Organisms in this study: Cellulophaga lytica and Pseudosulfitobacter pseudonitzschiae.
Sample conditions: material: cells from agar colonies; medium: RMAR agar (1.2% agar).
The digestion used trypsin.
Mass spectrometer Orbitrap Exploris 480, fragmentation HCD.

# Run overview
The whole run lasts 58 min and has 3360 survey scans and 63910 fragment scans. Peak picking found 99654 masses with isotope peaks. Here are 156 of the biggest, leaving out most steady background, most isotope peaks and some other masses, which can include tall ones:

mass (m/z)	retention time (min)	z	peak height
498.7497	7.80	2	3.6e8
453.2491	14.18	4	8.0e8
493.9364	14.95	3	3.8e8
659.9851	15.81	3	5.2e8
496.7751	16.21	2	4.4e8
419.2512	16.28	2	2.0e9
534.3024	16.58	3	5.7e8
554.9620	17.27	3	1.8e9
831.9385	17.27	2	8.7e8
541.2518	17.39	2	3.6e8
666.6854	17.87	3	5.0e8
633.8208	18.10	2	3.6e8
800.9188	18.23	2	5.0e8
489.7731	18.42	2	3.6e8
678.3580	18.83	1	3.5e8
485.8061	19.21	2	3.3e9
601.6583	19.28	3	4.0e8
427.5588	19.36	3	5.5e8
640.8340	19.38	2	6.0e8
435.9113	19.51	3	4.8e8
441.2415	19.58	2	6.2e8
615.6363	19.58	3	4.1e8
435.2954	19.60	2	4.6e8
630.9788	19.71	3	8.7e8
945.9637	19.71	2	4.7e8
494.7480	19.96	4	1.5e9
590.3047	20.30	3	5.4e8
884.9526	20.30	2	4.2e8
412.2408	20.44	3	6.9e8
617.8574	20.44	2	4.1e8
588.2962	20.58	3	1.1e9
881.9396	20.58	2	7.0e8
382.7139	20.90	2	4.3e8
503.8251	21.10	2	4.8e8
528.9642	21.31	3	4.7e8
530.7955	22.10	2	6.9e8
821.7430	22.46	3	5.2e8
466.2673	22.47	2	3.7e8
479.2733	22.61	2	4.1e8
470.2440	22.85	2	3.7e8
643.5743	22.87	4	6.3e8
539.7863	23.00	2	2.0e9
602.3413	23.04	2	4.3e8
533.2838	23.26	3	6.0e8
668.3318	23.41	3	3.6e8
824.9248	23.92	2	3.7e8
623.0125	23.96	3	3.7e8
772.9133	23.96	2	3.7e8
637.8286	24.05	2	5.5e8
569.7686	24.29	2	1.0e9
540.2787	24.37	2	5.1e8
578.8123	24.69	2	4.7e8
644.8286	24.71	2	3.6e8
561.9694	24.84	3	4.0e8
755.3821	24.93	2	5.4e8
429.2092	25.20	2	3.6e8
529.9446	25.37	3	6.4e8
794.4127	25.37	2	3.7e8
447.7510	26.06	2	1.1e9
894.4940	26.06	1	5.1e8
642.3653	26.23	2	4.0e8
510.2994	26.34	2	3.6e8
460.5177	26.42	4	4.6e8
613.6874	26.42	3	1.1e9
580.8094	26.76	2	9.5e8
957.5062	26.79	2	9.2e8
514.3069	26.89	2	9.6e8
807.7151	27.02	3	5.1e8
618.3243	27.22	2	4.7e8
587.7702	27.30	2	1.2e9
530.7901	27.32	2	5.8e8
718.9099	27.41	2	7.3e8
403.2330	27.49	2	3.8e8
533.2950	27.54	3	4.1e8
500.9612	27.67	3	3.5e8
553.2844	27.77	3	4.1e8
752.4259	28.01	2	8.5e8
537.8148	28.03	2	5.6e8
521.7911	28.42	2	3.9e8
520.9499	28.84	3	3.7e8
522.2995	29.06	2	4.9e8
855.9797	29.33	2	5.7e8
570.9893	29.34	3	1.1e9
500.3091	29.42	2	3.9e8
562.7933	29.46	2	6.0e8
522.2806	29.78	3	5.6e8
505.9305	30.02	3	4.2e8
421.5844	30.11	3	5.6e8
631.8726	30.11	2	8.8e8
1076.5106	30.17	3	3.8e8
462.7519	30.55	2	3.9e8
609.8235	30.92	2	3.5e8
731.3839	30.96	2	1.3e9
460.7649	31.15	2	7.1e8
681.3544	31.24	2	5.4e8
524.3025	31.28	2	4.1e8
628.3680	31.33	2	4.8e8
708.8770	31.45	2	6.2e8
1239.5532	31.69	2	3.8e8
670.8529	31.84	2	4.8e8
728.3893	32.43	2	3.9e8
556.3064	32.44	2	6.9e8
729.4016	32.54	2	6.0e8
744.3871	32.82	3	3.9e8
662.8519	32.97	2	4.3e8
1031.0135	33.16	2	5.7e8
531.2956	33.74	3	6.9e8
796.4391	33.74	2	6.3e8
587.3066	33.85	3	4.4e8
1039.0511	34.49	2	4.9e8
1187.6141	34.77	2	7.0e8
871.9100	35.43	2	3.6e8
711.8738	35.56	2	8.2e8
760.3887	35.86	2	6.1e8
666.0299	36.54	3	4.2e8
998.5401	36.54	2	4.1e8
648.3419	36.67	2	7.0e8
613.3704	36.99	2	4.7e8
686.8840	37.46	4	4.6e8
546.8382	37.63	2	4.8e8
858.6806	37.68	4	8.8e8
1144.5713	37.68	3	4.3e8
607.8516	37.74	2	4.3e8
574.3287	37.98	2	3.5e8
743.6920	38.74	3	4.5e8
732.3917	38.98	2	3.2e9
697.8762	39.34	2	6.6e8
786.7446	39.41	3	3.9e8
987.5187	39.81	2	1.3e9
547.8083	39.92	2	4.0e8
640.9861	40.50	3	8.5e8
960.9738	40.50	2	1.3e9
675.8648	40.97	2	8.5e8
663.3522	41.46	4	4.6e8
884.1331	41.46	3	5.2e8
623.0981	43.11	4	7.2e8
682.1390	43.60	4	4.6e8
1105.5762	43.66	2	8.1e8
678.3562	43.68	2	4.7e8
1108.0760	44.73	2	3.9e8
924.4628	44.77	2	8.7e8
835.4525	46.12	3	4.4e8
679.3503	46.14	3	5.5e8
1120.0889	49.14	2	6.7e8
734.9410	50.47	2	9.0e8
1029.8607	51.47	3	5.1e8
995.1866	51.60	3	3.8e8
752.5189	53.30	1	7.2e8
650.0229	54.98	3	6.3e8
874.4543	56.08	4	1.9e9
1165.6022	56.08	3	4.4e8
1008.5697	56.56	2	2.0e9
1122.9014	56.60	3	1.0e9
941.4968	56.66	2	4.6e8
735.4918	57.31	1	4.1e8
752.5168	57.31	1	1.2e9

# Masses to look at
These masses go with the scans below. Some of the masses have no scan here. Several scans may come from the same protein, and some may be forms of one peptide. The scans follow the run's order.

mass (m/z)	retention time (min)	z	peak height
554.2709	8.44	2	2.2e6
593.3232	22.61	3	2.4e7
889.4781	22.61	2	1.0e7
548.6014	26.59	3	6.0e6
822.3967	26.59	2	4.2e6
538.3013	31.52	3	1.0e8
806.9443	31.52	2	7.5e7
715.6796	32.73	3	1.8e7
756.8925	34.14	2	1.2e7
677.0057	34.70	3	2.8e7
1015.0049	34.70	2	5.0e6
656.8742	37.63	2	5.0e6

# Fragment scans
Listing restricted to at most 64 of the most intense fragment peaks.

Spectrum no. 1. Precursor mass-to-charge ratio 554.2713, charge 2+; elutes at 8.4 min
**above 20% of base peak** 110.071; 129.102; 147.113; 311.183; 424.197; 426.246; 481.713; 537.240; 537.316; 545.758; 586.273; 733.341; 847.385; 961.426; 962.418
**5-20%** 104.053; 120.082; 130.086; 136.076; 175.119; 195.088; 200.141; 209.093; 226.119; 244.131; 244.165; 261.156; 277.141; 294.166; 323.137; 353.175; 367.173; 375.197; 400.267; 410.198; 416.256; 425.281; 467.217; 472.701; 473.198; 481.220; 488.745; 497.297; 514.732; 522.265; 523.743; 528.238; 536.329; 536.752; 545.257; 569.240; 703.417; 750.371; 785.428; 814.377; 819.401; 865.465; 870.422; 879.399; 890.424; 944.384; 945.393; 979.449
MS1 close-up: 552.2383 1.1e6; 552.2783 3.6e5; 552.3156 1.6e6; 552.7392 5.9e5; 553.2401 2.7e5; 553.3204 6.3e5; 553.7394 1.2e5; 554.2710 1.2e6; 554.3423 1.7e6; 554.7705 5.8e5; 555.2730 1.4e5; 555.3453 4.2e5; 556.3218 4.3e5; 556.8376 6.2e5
Shortlist:
* HRYEFNNK (0.99)
Fragment matches:
* 110.07 = imm H
* 120.08 = imm F
* 129.10 = y1-H2O
* 130.09 = y1-NH3
* 136.08 = imm Y
* 147.11 = y1
* 244.13 = y2-NH3
* 261.16 = y2
* 277.14 = b2-NH3
* 294.17 = b2
* 367.17 = b5 2+
* 375.20 = y3
* 424.20 = b6 2+
* 472.70 = b7-NH3 2+
* 481.22 = b7 2+
* 522.27 = y4
* 545.26 = prec-H2O 2+
* 545.76 = prec-NH3 2+
* 569.24 = b4-NH3
* 586.27 = b4
* 733.34 = b5
* 814.38 = y6
* 847.39 = b6
* 961.43 = b7

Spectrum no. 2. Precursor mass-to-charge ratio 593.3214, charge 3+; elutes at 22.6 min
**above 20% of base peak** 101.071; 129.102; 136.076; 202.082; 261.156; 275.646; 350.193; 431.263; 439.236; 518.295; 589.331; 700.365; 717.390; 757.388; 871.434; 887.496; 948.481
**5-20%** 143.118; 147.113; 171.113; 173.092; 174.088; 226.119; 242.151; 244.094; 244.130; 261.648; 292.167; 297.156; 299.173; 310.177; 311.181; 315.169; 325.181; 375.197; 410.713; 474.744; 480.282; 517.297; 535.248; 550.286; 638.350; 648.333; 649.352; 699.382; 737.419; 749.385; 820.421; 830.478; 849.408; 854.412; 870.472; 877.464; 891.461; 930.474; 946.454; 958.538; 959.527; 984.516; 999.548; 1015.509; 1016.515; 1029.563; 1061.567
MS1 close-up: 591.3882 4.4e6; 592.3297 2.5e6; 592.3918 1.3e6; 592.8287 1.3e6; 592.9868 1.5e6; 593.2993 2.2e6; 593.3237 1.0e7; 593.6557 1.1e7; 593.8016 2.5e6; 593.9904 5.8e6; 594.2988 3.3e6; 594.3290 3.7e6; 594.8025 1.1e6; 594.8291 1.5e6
Shortlist:
* YKDQITAAGLQASGINK (0.99)
Fragment matches:
* 101.07 = imm Q
* 129.10 = y1-H2O
* 136.08 = imm Y
* 143.12 = internal GL-CO
* 147.11 = y1
* 171.11 = internal GL
* 173.09 = internal TA
* 242.15 = internal QI
* 244.09 = internal DQ
* 244.13 = y2-NH3
* 261.16 = y2
* 292.17 = b2
* 299.17 = internal GLQ
* 350.19 = y7-H2O 2+
* 375.20 = b6 2+
* 410.71 = b7 2+
* 431.26 = y4
* 474.74 = b9 2+
* 518.30 = y5
* 535.25 = b4
* 589.33 = y6
* 648.33 = b5
* 699.38 = y7-H2O
* 700.37 = y7-NH3
* 717.39 = y7
* 749.39 = b6
* 820.42 = b7
* 830.48 = y8
* 870.47 = y9-NH3
* 887.50 = y9
* 891.46 = b8
* 930.47 = b9-H2O
* 948.48 = b9
* 958.54 = y10
* 1029.56 = y11
* 1061.57 = b10
Further peaks fit a co-eluting peptide: NSLNGGYGIYK, charge 2, m/z 593.30; its peaks: b2 202.08, y2 310.18, b3 315.17, y4 480.28, y7 757.39, y8 871.43, y9 984.52

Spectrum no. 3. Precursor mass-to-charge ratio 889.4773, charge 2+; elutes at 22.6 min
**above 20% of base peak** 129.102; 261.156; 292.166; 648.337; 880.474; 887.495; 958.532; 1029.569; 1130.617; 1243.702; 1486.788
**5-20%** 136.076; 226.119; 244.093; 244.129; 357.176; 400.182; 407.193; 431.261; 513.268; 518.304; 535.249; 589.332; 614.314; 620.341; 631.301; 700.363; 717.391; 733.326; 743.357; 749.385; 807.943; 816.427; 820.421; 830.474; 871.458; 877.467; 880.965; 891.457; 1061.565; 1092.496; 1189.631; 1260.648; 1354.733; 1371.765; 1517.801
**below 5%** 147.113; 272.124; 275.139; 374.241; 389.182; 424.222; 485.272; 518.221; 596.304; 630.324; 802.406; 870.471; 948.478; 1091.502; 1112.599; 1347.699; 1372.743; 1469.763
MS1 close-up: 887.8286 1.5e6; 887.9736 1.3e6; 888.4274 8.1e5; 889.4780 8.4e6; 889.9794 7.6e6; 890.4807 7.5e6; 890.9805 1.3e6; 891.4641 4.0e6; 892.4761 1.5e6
The same neutral mass as scan 2, in a different charge state and at about the same time. The peaks in common include that scan's y2, y4, y6, y7, y8, y9, y10 and y11.
Shortlist:
* YKDQITAAGLQASGINK (0.99)
Fragment matches:
* 129.10 = y1-H2O
* 136.08 = imm Y
* 147.11 = y1
* 244.09 = internal DQ
* 244.13 = y2-NH3
* 261.16 = y2
* 275.14 = b2-NH3
* 292.17 = b2
* 357.18 = internal DQI
* 374.24 = y3
* 389.18 = b3-H2O
* 407.19 = b3
* 431.26 = y4
* 485.27 = internal KDQI
* 518.22 = b4-NH3
* 535.25 = b4
* 589.33 = y6
* 620.34 = a5
* 630.32 = b5-H2O
* 648.34 = b5
* 700.36 = y7-NH3
* 717.39 = y7
* 749.39 = b6
* 802.41 = b7-H2O
* 807.94 = y16 2+
* 816.43 = b16 2+
* 820.42 = b7
* 830.47 = y8
* 870.47 = y9-NH3
* 880.47 = prec-H2O 2+
* 880.97 = prec-NH3 2+
* 887.50 = y9
* 891.46 = b8
* 948.48 = b9
* 958.53 = y10
* 1029.57 = y11
* 1061.57 = b10
* 1112.60 = y12-H2O
* 1130.62 = y12
* 1189.63 = b11
* 1243.70 = y13
* 1347.70 = b13
* 1354.73 = y14-NH3
* 1371.77 = y14
* 1469.76 = y15-NH3
* 1486.79 = y15
* 1517.80 = b15

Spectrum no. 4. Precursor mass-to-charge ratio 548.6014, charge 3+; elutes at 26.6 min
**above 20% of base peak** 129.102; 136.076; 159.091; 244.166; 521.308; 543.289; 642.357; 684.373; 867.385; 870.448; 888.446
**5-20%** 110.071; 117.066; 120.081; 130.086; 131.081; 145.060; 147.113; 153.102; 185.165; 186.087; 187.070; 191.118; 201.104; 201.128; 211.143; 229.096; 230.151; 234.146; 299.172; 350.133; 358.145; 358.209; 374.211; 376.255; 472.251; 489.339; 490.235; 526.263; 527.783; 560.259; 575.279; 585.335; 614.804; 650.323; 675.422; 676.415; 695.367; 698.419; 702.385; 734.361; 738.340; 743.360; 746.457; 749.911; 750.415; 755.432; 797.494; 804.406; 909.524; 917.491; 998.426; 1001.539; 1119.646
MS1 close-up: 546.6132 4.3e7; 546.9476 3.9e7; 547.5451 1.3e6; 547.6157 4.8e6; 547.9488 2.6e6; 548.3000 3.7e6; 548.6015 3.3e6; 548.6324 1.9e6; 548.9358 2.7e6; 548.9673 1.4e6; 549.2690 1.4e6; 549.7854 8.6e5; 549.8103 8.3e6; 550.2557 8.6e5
Shortlist:
* GTWAC[+71.0371]HLEDNSLVK (0.90)
Fragment matches:
* 110.07 = imm H
* 129.10 = y1-H2O
* 130.09 = y1-NH3
* 131.08 = a2
* 147.11 = y1
* 159.09 = imm W
* 527.78 = y9 2+
* 614.80 = y10 2+
* 650.32 = y11 2+
* 734.36 = y12-H2O 2+
* 743.36 = y12 2+
* 804.41 = y7
* 917.49 = y8

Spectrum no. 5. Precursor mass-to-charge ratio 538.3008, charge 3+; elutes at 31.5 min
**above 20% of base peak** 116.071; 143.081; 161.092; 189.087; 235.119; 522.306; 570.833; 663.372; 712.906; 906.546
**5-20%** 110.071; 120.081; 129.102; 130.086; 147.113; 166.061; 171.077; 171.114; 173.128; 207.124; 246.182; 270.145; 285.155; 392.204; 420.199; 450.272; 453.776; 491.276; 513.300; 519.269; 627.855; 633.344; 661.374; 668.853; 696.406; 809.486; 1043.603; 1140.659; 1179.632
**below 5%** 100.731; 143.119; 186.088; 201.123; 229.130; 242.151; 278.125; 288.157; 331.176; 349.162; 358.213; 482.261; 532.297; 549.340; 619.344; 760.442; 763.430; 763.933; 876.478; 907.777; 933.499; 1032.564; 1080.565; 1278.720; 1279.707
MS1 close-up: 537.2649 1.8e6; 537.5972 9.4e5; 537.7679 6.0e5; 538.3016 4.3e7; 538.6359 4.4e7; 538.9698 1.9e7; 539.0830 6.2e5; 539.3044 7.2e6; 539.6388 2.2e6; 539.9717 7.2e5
Shortlist:
* STVANPHPLFVGFVK (0.99)
Fragment matches:
* 110.07 = imm H
* 120.08 = imm F
* 129.10 = y1-H2O
* 130.09 = y1-NH3
* 143.12 = internal VA-CO
* 147.11 = y1
* 161.09 = a2
* 171.08 = b2-H2O
* 171.11 = internal VA
* 173.13 = internal TV-CO
* 186.09 = internal AN
* 189.09 = b2
* 201.12 = internal TV
* 207.12 = internal PH-CO
* 235.12 = internal PH
* 246.18 = y2
* 270.15 = b3-H2O
* 285.16 = internal VAN
* 288.16 = b3
* 349.16 = internal NPH
* 358.21 = internal PLF
* 420.20 = internal ANPH
* 450.27 = y4
* 453.78 = y8 2+
* 522.31 = y9 2+
* 532.30 = prec-H2O 3+
* 549.34 = y5
* 570.83 = y10 2+
* 619.34 = y11-NH3 2+
* 627.86 = y11 2+
* 661.37 = internal PLFVGF
* 663.37 = y12 2+
* 696.41 = y6
* 712.91 = y13 2+
* 763.43 = y14 2+
* 763.93 = y14 2+ 13C
* 809.49 = y7
* 906.55 = y8
* 1043.60 = y9
* 1140.66 = y10

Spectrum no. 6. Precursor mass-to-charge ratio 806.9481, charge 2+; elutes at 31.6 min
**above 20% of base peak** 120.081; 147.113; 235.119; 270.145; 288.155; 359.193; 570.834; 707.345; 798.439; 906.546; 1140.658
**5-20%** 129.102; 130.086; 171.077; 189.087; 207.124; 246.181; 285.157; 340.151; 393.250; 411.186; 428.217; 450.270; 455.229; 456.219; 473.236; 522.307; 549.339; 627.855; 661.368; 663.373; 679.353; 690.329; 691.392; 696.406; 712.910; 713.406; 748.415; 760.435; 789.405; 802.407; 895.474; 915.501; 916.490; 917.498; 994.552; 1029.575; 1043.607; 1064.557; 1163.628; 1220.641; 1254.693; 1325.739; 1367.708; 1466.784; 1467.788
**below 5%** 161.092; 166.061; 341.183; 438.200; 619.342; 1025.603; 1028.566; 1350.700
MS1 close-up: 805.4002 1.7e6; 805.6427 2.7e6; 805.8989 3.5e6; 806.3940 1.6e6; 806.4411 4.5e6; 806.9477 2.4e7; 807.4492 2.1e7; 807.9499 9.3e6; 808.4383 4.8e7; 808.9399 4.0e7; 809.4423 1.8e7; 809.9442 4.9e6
Same neutral mass as scan 5, at another charge and at about the same time. Recurring here: that scan's y8, y9, y9 2+, y10, y10 2+, y11 2+, y12 2+ and y13 2+.
Shortlist:
* STVANPHPLFVGFVK (0.99)
Fragment matches:
* 120.08 = imm F
* 129.10 = y1-H2O
* 130.09 = y1-NH3
* 147.11 = y1
* 161.09 = a2
* 171.08 = b2-H2O
* 189.09 = b2
* 207.12 = internal PH-CO
* 235.12 = internal PH
* 246.18 = y2
* 270.15 = b3-H2O
* 285.16 = internal VAN
* 288.16 = b3
* 341.18 = b4-H2O
* 359.19 = b4
* 393.25 = y3
* 450.27 = y4
* 455.23 = b5-H2O
* 473.24 = b5
* 522.31 = y9 2+
* 549.34 = y5
* 570.83 = y10 2+
* 619.34 = y11-NH3 2+
* 627.86 = y11 2+
* 661.37 = internal PLFVGF
* 663.37 = y12 2+
* 679.35 = a7
* 690.33 = b7-NH3
* 691.39 = internal PHPLFV
* 696.41 = y6
* 707.35 = b7
* 712.91 = y13 2+
* 713.41 = y13 2+ 13C
* 798.44 = prec-NH3 2+
* 906.55 = y8
* 1043.61 = y9
* 1064.56 = b10
* 1140.66 = y10
* 1163.63 = b11
* 1220.64 = b12
* 1254.69 = y11
* 1325.74 = y12
* 1350.70 = b13-NH3
* 1367.71 = b13
* 1466.78 = b14
* 1467.79 = b14 13C

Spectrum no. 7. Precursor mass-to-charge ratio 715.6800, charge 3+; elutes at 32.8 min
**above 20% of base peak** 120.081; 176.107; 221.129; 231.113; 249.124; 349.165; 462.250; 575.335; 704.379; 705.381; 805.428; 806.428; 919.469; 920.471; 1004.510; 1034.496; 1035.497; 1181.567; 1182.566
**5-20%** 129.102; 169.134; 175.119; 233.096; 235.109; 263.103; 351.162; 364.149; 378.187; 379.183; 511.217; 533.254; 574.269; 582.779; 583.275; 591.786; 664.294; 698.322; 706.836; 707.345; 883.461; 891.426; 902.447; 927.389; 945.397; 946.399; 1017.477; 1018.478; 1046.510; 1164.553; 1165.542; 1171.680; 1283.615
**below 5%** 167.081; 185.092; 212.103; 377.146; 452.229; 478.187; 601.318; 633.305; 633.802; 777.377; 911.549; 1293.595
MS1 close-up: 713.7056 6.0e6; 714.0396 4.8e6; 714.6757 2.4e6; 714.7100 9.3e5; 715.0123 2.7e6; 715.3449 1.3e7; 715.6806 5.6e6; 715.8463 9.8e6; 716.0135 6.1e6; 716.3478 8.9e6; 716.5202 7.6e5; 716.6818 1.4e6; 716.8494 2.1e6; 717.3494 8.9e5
Shortlist:
* EMDEKTPNPVINLMEEQK (0.90)
Fragment matches:
* 129.10 = y1-H2O
* 233.10 = a2
* 533.25 = y4
* 664.29 = y5
* 777.38 = y6
* 891.43 = y7
* 927.39 = b8-H2O
* 945.40 = b8
* 946.40 = b8 13C
* 1004.51 = y8

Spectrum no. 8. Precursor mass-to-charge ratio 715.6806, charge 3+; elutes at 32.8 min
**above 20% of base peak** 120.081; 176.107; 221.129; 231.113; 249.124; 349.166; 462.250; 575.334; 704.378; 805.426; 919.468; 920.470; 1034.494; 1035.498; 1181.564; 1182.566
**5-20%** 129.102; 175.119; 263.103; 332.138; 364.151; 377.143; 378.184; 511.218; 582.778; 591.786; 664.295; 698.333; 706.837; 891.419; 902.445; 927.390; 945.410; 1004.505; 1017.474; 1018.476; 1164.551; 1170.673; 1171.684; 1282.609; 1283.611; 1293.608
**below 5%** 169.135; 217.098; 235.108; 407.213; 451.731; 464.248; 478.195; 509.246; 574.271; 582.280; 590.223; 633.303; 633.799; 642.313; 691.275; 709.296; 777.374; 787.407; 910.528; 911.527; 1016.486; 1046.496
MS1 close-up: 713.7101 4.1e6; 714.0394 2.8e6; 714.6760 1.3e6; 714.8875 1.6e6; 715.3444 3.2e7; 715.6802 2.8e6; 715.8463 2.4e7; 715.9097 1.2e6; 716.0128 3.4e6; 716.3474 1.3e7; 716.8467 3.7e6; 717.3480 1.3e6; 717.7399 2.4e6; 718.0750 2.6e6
Same precursor as scan 7 and at about the same time. The peaks in common include that scan's y5, y6, y7 and y8.
Shortlist:
* EMDEKTPNPVINLMEEQK (0.90)
Fragment matches:
* 129.10 = y1-H2O
* 664.30 = y5
* 777.37 = y6
* 891.42 = y7
* 927.39 = b8-H2O
* 1004.51 = y8

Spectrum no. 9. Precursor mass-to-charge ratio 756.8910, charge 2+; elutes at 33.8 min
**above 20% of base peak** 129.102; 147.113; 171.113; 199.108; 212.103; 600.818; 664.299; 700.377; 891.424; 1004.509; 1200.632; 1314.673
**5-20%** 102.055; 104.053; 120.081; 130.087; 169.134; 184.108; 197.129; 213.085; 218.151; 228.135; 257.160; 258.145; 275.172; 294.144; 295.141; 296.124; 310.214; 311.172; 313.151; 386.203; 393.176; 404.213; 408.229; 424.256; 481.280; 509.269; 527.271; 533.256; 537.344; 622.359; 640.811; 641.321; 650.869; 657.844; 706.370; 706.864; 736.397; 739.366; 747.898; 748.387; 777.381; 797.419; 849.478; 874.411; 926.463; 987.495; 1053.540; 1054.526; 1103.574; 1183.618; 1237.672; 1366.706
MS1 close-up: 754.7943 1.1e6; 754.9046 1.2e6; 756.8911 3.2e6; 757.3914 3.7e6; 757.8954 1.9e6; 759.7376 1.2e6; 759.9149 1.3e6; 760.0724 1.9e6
Relative to scan 7, this peptide measures about 632.25 Da lighter. The peaks in common include that scan's y4, y5, y6, y7 and y8. Moved by the same mass: scan 7's b8 to 313.15 (b3 here).
Shortlist:
* TPNPVINLMEEQK (0.99)
Fragment matches:
* 102.06 = imm E
* 104.05 = imm M
* 129.10 = y1-H2O
* 130.09 = y1-NH3
* 147.11 = y1
* 169.13 = internal PV-CO
* 171.11 = a2
* 184.11 = internal PN-CO
* 197.13 = internal PV
* 199.11 = b2
* 212.10 = internal PN
* 228.14 = internal IN
* 257.16 = y2-H2O
* 258.15 = y2-NH3
* 275.17 = y2
* 295.14 = b3-H2O
* 296.12 = b3-NH3
* 310.21 = internal PVI
* 311.17 = internal NPV
* 313.15 = b3
* 386.20 = y3-H2O
* 393.18 = b4-NH3
* 404.21 = y3
* 424.26 = internal NPVI
* 481.28 = a5
* 509.27 = b5
* 533.26 = y4
* 537.34 = internal PVINL
* 600.82 = y10 2+
* 622.36 = b6
* 657.84 = y11 2+
* 664.30 = y5
* 706.37 = y12 2+
* 736.40 = b7
* 777.38 = y6
* 849.48 = b8
* 891.42 = y7
* 1004.51 = y8
* 1103.57 = y9
* 1200.63 = y10
* 1314.67 = y11

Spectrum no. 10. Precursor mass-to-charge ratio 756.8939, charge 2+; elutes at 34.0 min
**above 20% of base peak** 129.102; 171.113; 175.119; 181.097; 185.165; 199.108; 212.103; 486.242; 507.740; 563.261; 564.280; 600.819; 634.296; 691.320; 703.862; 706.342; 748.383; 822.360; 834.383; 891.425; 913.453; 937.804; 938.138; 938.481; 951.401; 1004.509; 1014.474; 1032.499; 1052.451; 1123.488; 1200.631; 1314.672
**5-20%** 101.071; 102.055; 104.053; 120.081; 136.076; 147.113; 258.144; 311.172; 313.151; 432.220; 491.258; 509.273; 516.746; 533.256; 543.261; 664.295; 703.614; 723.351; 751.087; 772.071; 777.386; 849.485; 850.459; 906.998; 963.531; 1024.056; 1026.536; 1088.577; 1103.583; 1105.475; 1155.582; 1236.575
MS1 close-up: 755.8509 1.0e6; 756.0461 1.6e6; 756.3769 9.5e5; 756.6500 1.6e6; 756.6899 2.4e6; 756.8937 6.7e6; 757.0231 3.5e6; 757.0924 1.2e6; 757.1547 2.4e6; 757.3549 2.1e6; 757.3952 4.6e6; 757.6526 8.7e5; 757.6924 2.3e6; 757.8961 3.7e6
Same precursor as scan 9 and at about the same time. Shared peaks include scan 9's y5, y6, y7, y8, y9, y10, y10 2+ and y11.
Shortlist:
* TPNPVINLMEEQK (0.99)
Fragment matches:
* 101.07 = imm Q
* 102.06 = imm E
* 104.05 = imm M
* 129.10 = y1-H2O
* 147.11 = y1
* 171.11 = a2
* 181.10 = b2-H2O
* 199.11 = b2
* 258.14 = y2-NH3
* 311.17 = internal NPV
* 313.15 = b3
* 491.26 = b5-H2O
* 509.27 = b5
* 533.26 = y4
* 600.82 = y10 2+
* 664.30 = y5
* 748.38 = prec-NH3 2+
* 777.39 = y6
* 849.49 = b8
* 891.43 = y7
* 1004.51 = y8
* 1103.58 = y9
* 1200.63 = y10
* 1314.67 = y11
Further peaks fit a co-eluting peptide: MPSAVGYQPTLATEMGAMQER, charge 3, m/z 756.69; its peaks: y1 175.12, y3 432.22, b5 486.24, b6 543.26, y4 563.26, y5 634.30, y6 691.32, y7 822.36, b8 834.38, y8 951.40, y9 1052.45, y10 1123.49, y11 1236.58

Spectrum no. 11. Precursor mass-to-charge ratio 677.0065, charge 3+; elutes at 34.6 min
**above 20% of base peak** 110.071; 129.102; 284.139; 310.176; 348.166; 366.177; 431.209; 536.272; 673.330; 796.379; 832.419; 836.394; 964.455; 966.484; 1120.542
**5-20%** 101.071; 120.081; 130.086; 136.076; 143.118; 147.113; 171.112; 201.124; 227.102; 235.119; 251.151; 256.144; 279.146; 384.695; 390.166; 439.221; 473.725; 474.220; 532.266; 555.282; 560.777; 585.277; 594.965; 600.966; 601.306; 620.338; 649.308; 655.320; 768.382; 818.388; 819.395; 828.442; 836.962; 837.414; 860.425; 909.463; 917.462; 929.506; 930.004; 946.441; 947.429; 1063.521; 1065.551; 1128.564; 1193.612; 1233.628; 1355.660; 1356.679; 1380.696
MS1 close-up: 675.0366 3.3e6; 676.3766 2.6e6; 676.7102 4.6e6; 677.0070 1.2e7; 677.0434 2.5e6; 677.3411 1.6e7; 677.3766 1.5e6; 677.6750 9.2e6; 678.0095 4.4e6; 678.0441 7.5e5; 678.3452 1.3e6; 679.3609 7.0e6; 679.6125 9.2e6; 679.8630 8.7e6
Shortlist:
* DIHPWFIGVQYHPEYK (0.99)
Fragment matches:
* 101.07 = imm Q
* 110.07 = imm H
* 120.08 = imm F
* 129.10 = y1-H2O
* 130.09 = y1-NH3
* 136.08 = imm Y
* 143.12 = internal IG-CO
* 147.11 = y1
* 171.11 = internal IG
* 201.12 = a2
* 227.10 = internal PE
* 235.12 = internal HP
* 251.15 = internal IH
* 256.14 = internal PW-CO
* 284.14 = internal PW
* 310.18 = y2
* 348.17 = b3-H2O
* 366.18 = b3
* 390.17 = internal PEY
* 431.21 = internal PWF
* 439.22 = y3
* 473.73 = y7-H2O 2+
* 474.22 = y7-NH3 2+
* 532.27 = y8 2+
* 536.27 = y4
* 555.28 = y13 3+
* 560.78 = y9 2+
* 600.97 = y14 3+
* 649.31 = b5
* 655.32 = y5-H2O
* 673.33 = y5
* 768.38 = a6
* 796.38 = b6
* 818.39 = y6-H2O
* 819.40 = y6-H2O 13C
* 832.42 = y13 2+
* 836.39 = y6
* 860.43 = b14 2+
* 909.46 = b7
* 946.44 = y7-H2O
* 947.43 = y7-NH3
* 964.46 = y7
* 966.48 = b8
* 1063.52 = y8
* 1065.55 = b9
* 1120.54 = y9
* 1193.61 = b10
* 1233.63 = y10
* 1356.68 = b11
* 1380.70 = y11

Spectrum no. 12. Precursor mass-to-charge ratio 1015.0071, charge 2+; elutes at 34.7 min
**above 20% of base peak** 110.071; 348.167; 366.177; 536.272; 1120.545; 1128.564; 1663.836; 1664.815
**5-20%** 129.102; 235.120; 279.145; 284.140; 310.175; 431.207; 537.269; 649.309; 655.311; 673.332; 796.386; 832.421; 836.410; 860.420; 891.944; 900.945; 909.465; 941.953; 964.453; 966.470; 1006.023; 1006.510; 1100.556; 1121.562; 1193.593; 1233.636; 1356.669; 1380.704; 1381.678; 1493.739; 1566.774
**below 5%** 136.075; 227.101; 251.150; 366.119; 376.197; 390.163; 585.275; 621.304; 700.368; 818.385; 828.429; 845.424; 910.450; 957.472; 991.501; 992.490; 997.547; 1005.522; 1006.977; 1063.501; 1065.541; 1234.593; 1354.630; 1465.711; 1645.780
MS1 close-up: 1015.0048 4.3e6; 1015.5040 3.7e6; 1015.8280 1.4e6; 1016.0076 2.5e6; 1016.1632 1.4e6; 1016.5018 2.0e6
The same neutral mass as scan 11, in a different charge state and at about the same time. The peaks in common include scan 11's y5, y6, y7, y8, y9, y10, y11 and y13 2+.
Shortlist:
* DIHPWFIGVQYHPEYK (0.99)
Fragment matches:
* 110.07 = imm H
* 129.10 = y1-H2O
* 136.08 = imm Y
* 227.10 = internal PE
* 235.12 = internal HP
* 251.15 = internal IH
* 284.14 = internal PW
* 310.18 = y2
* 348.17 = b3-H2O
* 366.18 = b3
* 431.21 = internal PWF
* 536.27 = y4
* 649.31 = b5
* 655.31 = y5-H2O
* 673.33 = y5
* 796.39 = b6
* 818.39 = y6-H2O
* 832.42 = y13 2+
* 836.41 = y6
* 860.42 = b14 2+
* 891.94 = y14-H2O 2+
* 900.95 = y14 2+
* 909.47 = b7
* 941.95 = b15 2+
* 957.47 = y15 2+
* 964.45 = y7
* 966.47 = b8
* 1063.50 = y8
* 1065.54 = b9
* 1120.55 = y9
* 1193.59 = b10
* 1233.64 = y10
* 1356.67 = b11
* 1380.70 = y11
* 1493.74 = b12
* 1566.77 = y12
* 1663.84 = y13

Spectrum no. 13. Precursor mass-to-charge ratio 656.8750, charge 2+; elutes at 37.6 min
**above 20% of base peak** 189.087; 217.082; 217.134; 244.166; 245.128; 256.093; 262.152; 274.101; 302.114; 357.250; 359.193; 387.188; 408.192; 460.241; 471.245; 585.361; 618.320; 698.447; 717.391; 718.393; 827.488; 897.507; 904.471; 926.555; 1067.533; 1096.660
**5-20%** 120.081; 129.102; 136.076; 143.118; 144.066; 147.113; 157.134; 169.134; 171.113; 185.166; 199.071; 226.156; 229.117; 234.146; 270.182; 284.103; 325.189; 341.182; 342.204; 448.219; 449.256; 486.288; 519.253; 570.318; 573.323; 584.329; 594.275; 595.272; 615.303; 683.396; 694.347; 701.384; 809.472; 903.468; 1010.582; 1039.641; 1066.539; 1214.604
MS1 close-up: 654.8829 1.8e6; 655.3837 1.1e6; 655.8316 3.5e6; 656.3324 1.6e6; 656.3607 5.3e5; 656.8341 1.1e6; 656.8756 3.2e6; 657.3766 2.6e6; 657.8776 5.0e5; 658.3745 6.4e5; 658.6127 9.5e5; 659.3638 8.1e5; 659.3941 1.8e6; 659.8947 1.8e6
Shortlist:
* DTGLVEIVELPK (0.99)
Fragment matches:
* 129.10 = y1-H2O
* 143.12 = internal GL-CO
* 147.11 = y1
* 171.11 = internal GL
* 189.09 = a2
* 199.07 = b2-H2O
* 217.08 = b2
* 226.16 = y2-H2O
* 229.12 = internal VE
* 244.17 = y2
* 256.09 = b3-H2O
* 270.18 = internal GLV
* 274.10 = b3
* 342.20 = internal LVE
* 357.25 = y3
* 359.19 = a4
* 387.19 = b4
* 471.25 = internal EIVE
* 486.29 = y4
* 585.36 = y5
* 615.30 = b6
* 698.45 = y6
* 809.47 = y7-H2O
* 827.49 = y7
* 926.56 = y8
* 1039.64 = y9
* 1096.66 = y10
Further peaks fit a co-eluting peptide: DWLPVQLPESK, charge 2, m/z 656.35; its peaks: y2 234.15, b2 302.11, y4 460.24, y5 573.32, y6 701.38, y8 897.51, y9 1010.58

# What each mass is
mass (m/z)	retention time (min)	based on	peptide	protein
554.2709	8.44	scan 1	HRYEFNNK	pyrG
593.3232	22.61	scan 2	YKDQITAAGLQASGINK	pyrG
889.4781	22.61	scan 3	YKDQITAAGLQASGINK	pyrG
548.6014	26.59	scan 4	GTWAC[+71.0371]HLEDNSLVK	pyrG
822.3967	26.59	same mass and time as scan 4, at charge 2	GTWAC[+71.0371]HLEDNSLVK	pyrG
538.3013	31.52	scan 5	STVANPHPLFVGFVK	pyrG
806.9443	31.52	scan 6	STVANPHPLFVGFVK	pyrG
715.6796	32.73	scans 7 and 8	EMDEKTPNPVINLMEEQK	pyrG
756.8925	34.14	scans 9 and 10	TPNPVINLMEEQK	pyrG
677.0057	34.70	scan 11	DIHPWFIGVQYHPEYK	pyrG
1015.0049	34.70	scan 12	DIHPWFIGVQYHPEYK	pyrG
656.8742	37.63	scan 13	DTGLVEIVELPK	pyrG

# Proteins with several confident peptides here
- Scans 1, 2, 3, 4, 5, 6, 7, 8, 9, 10, 11, 12 and 13: 8 peptides of CTP synthase (pyrG, F0RH17). These scans cover residues 408-425, 437-450 and 465-532 of its 540 residues.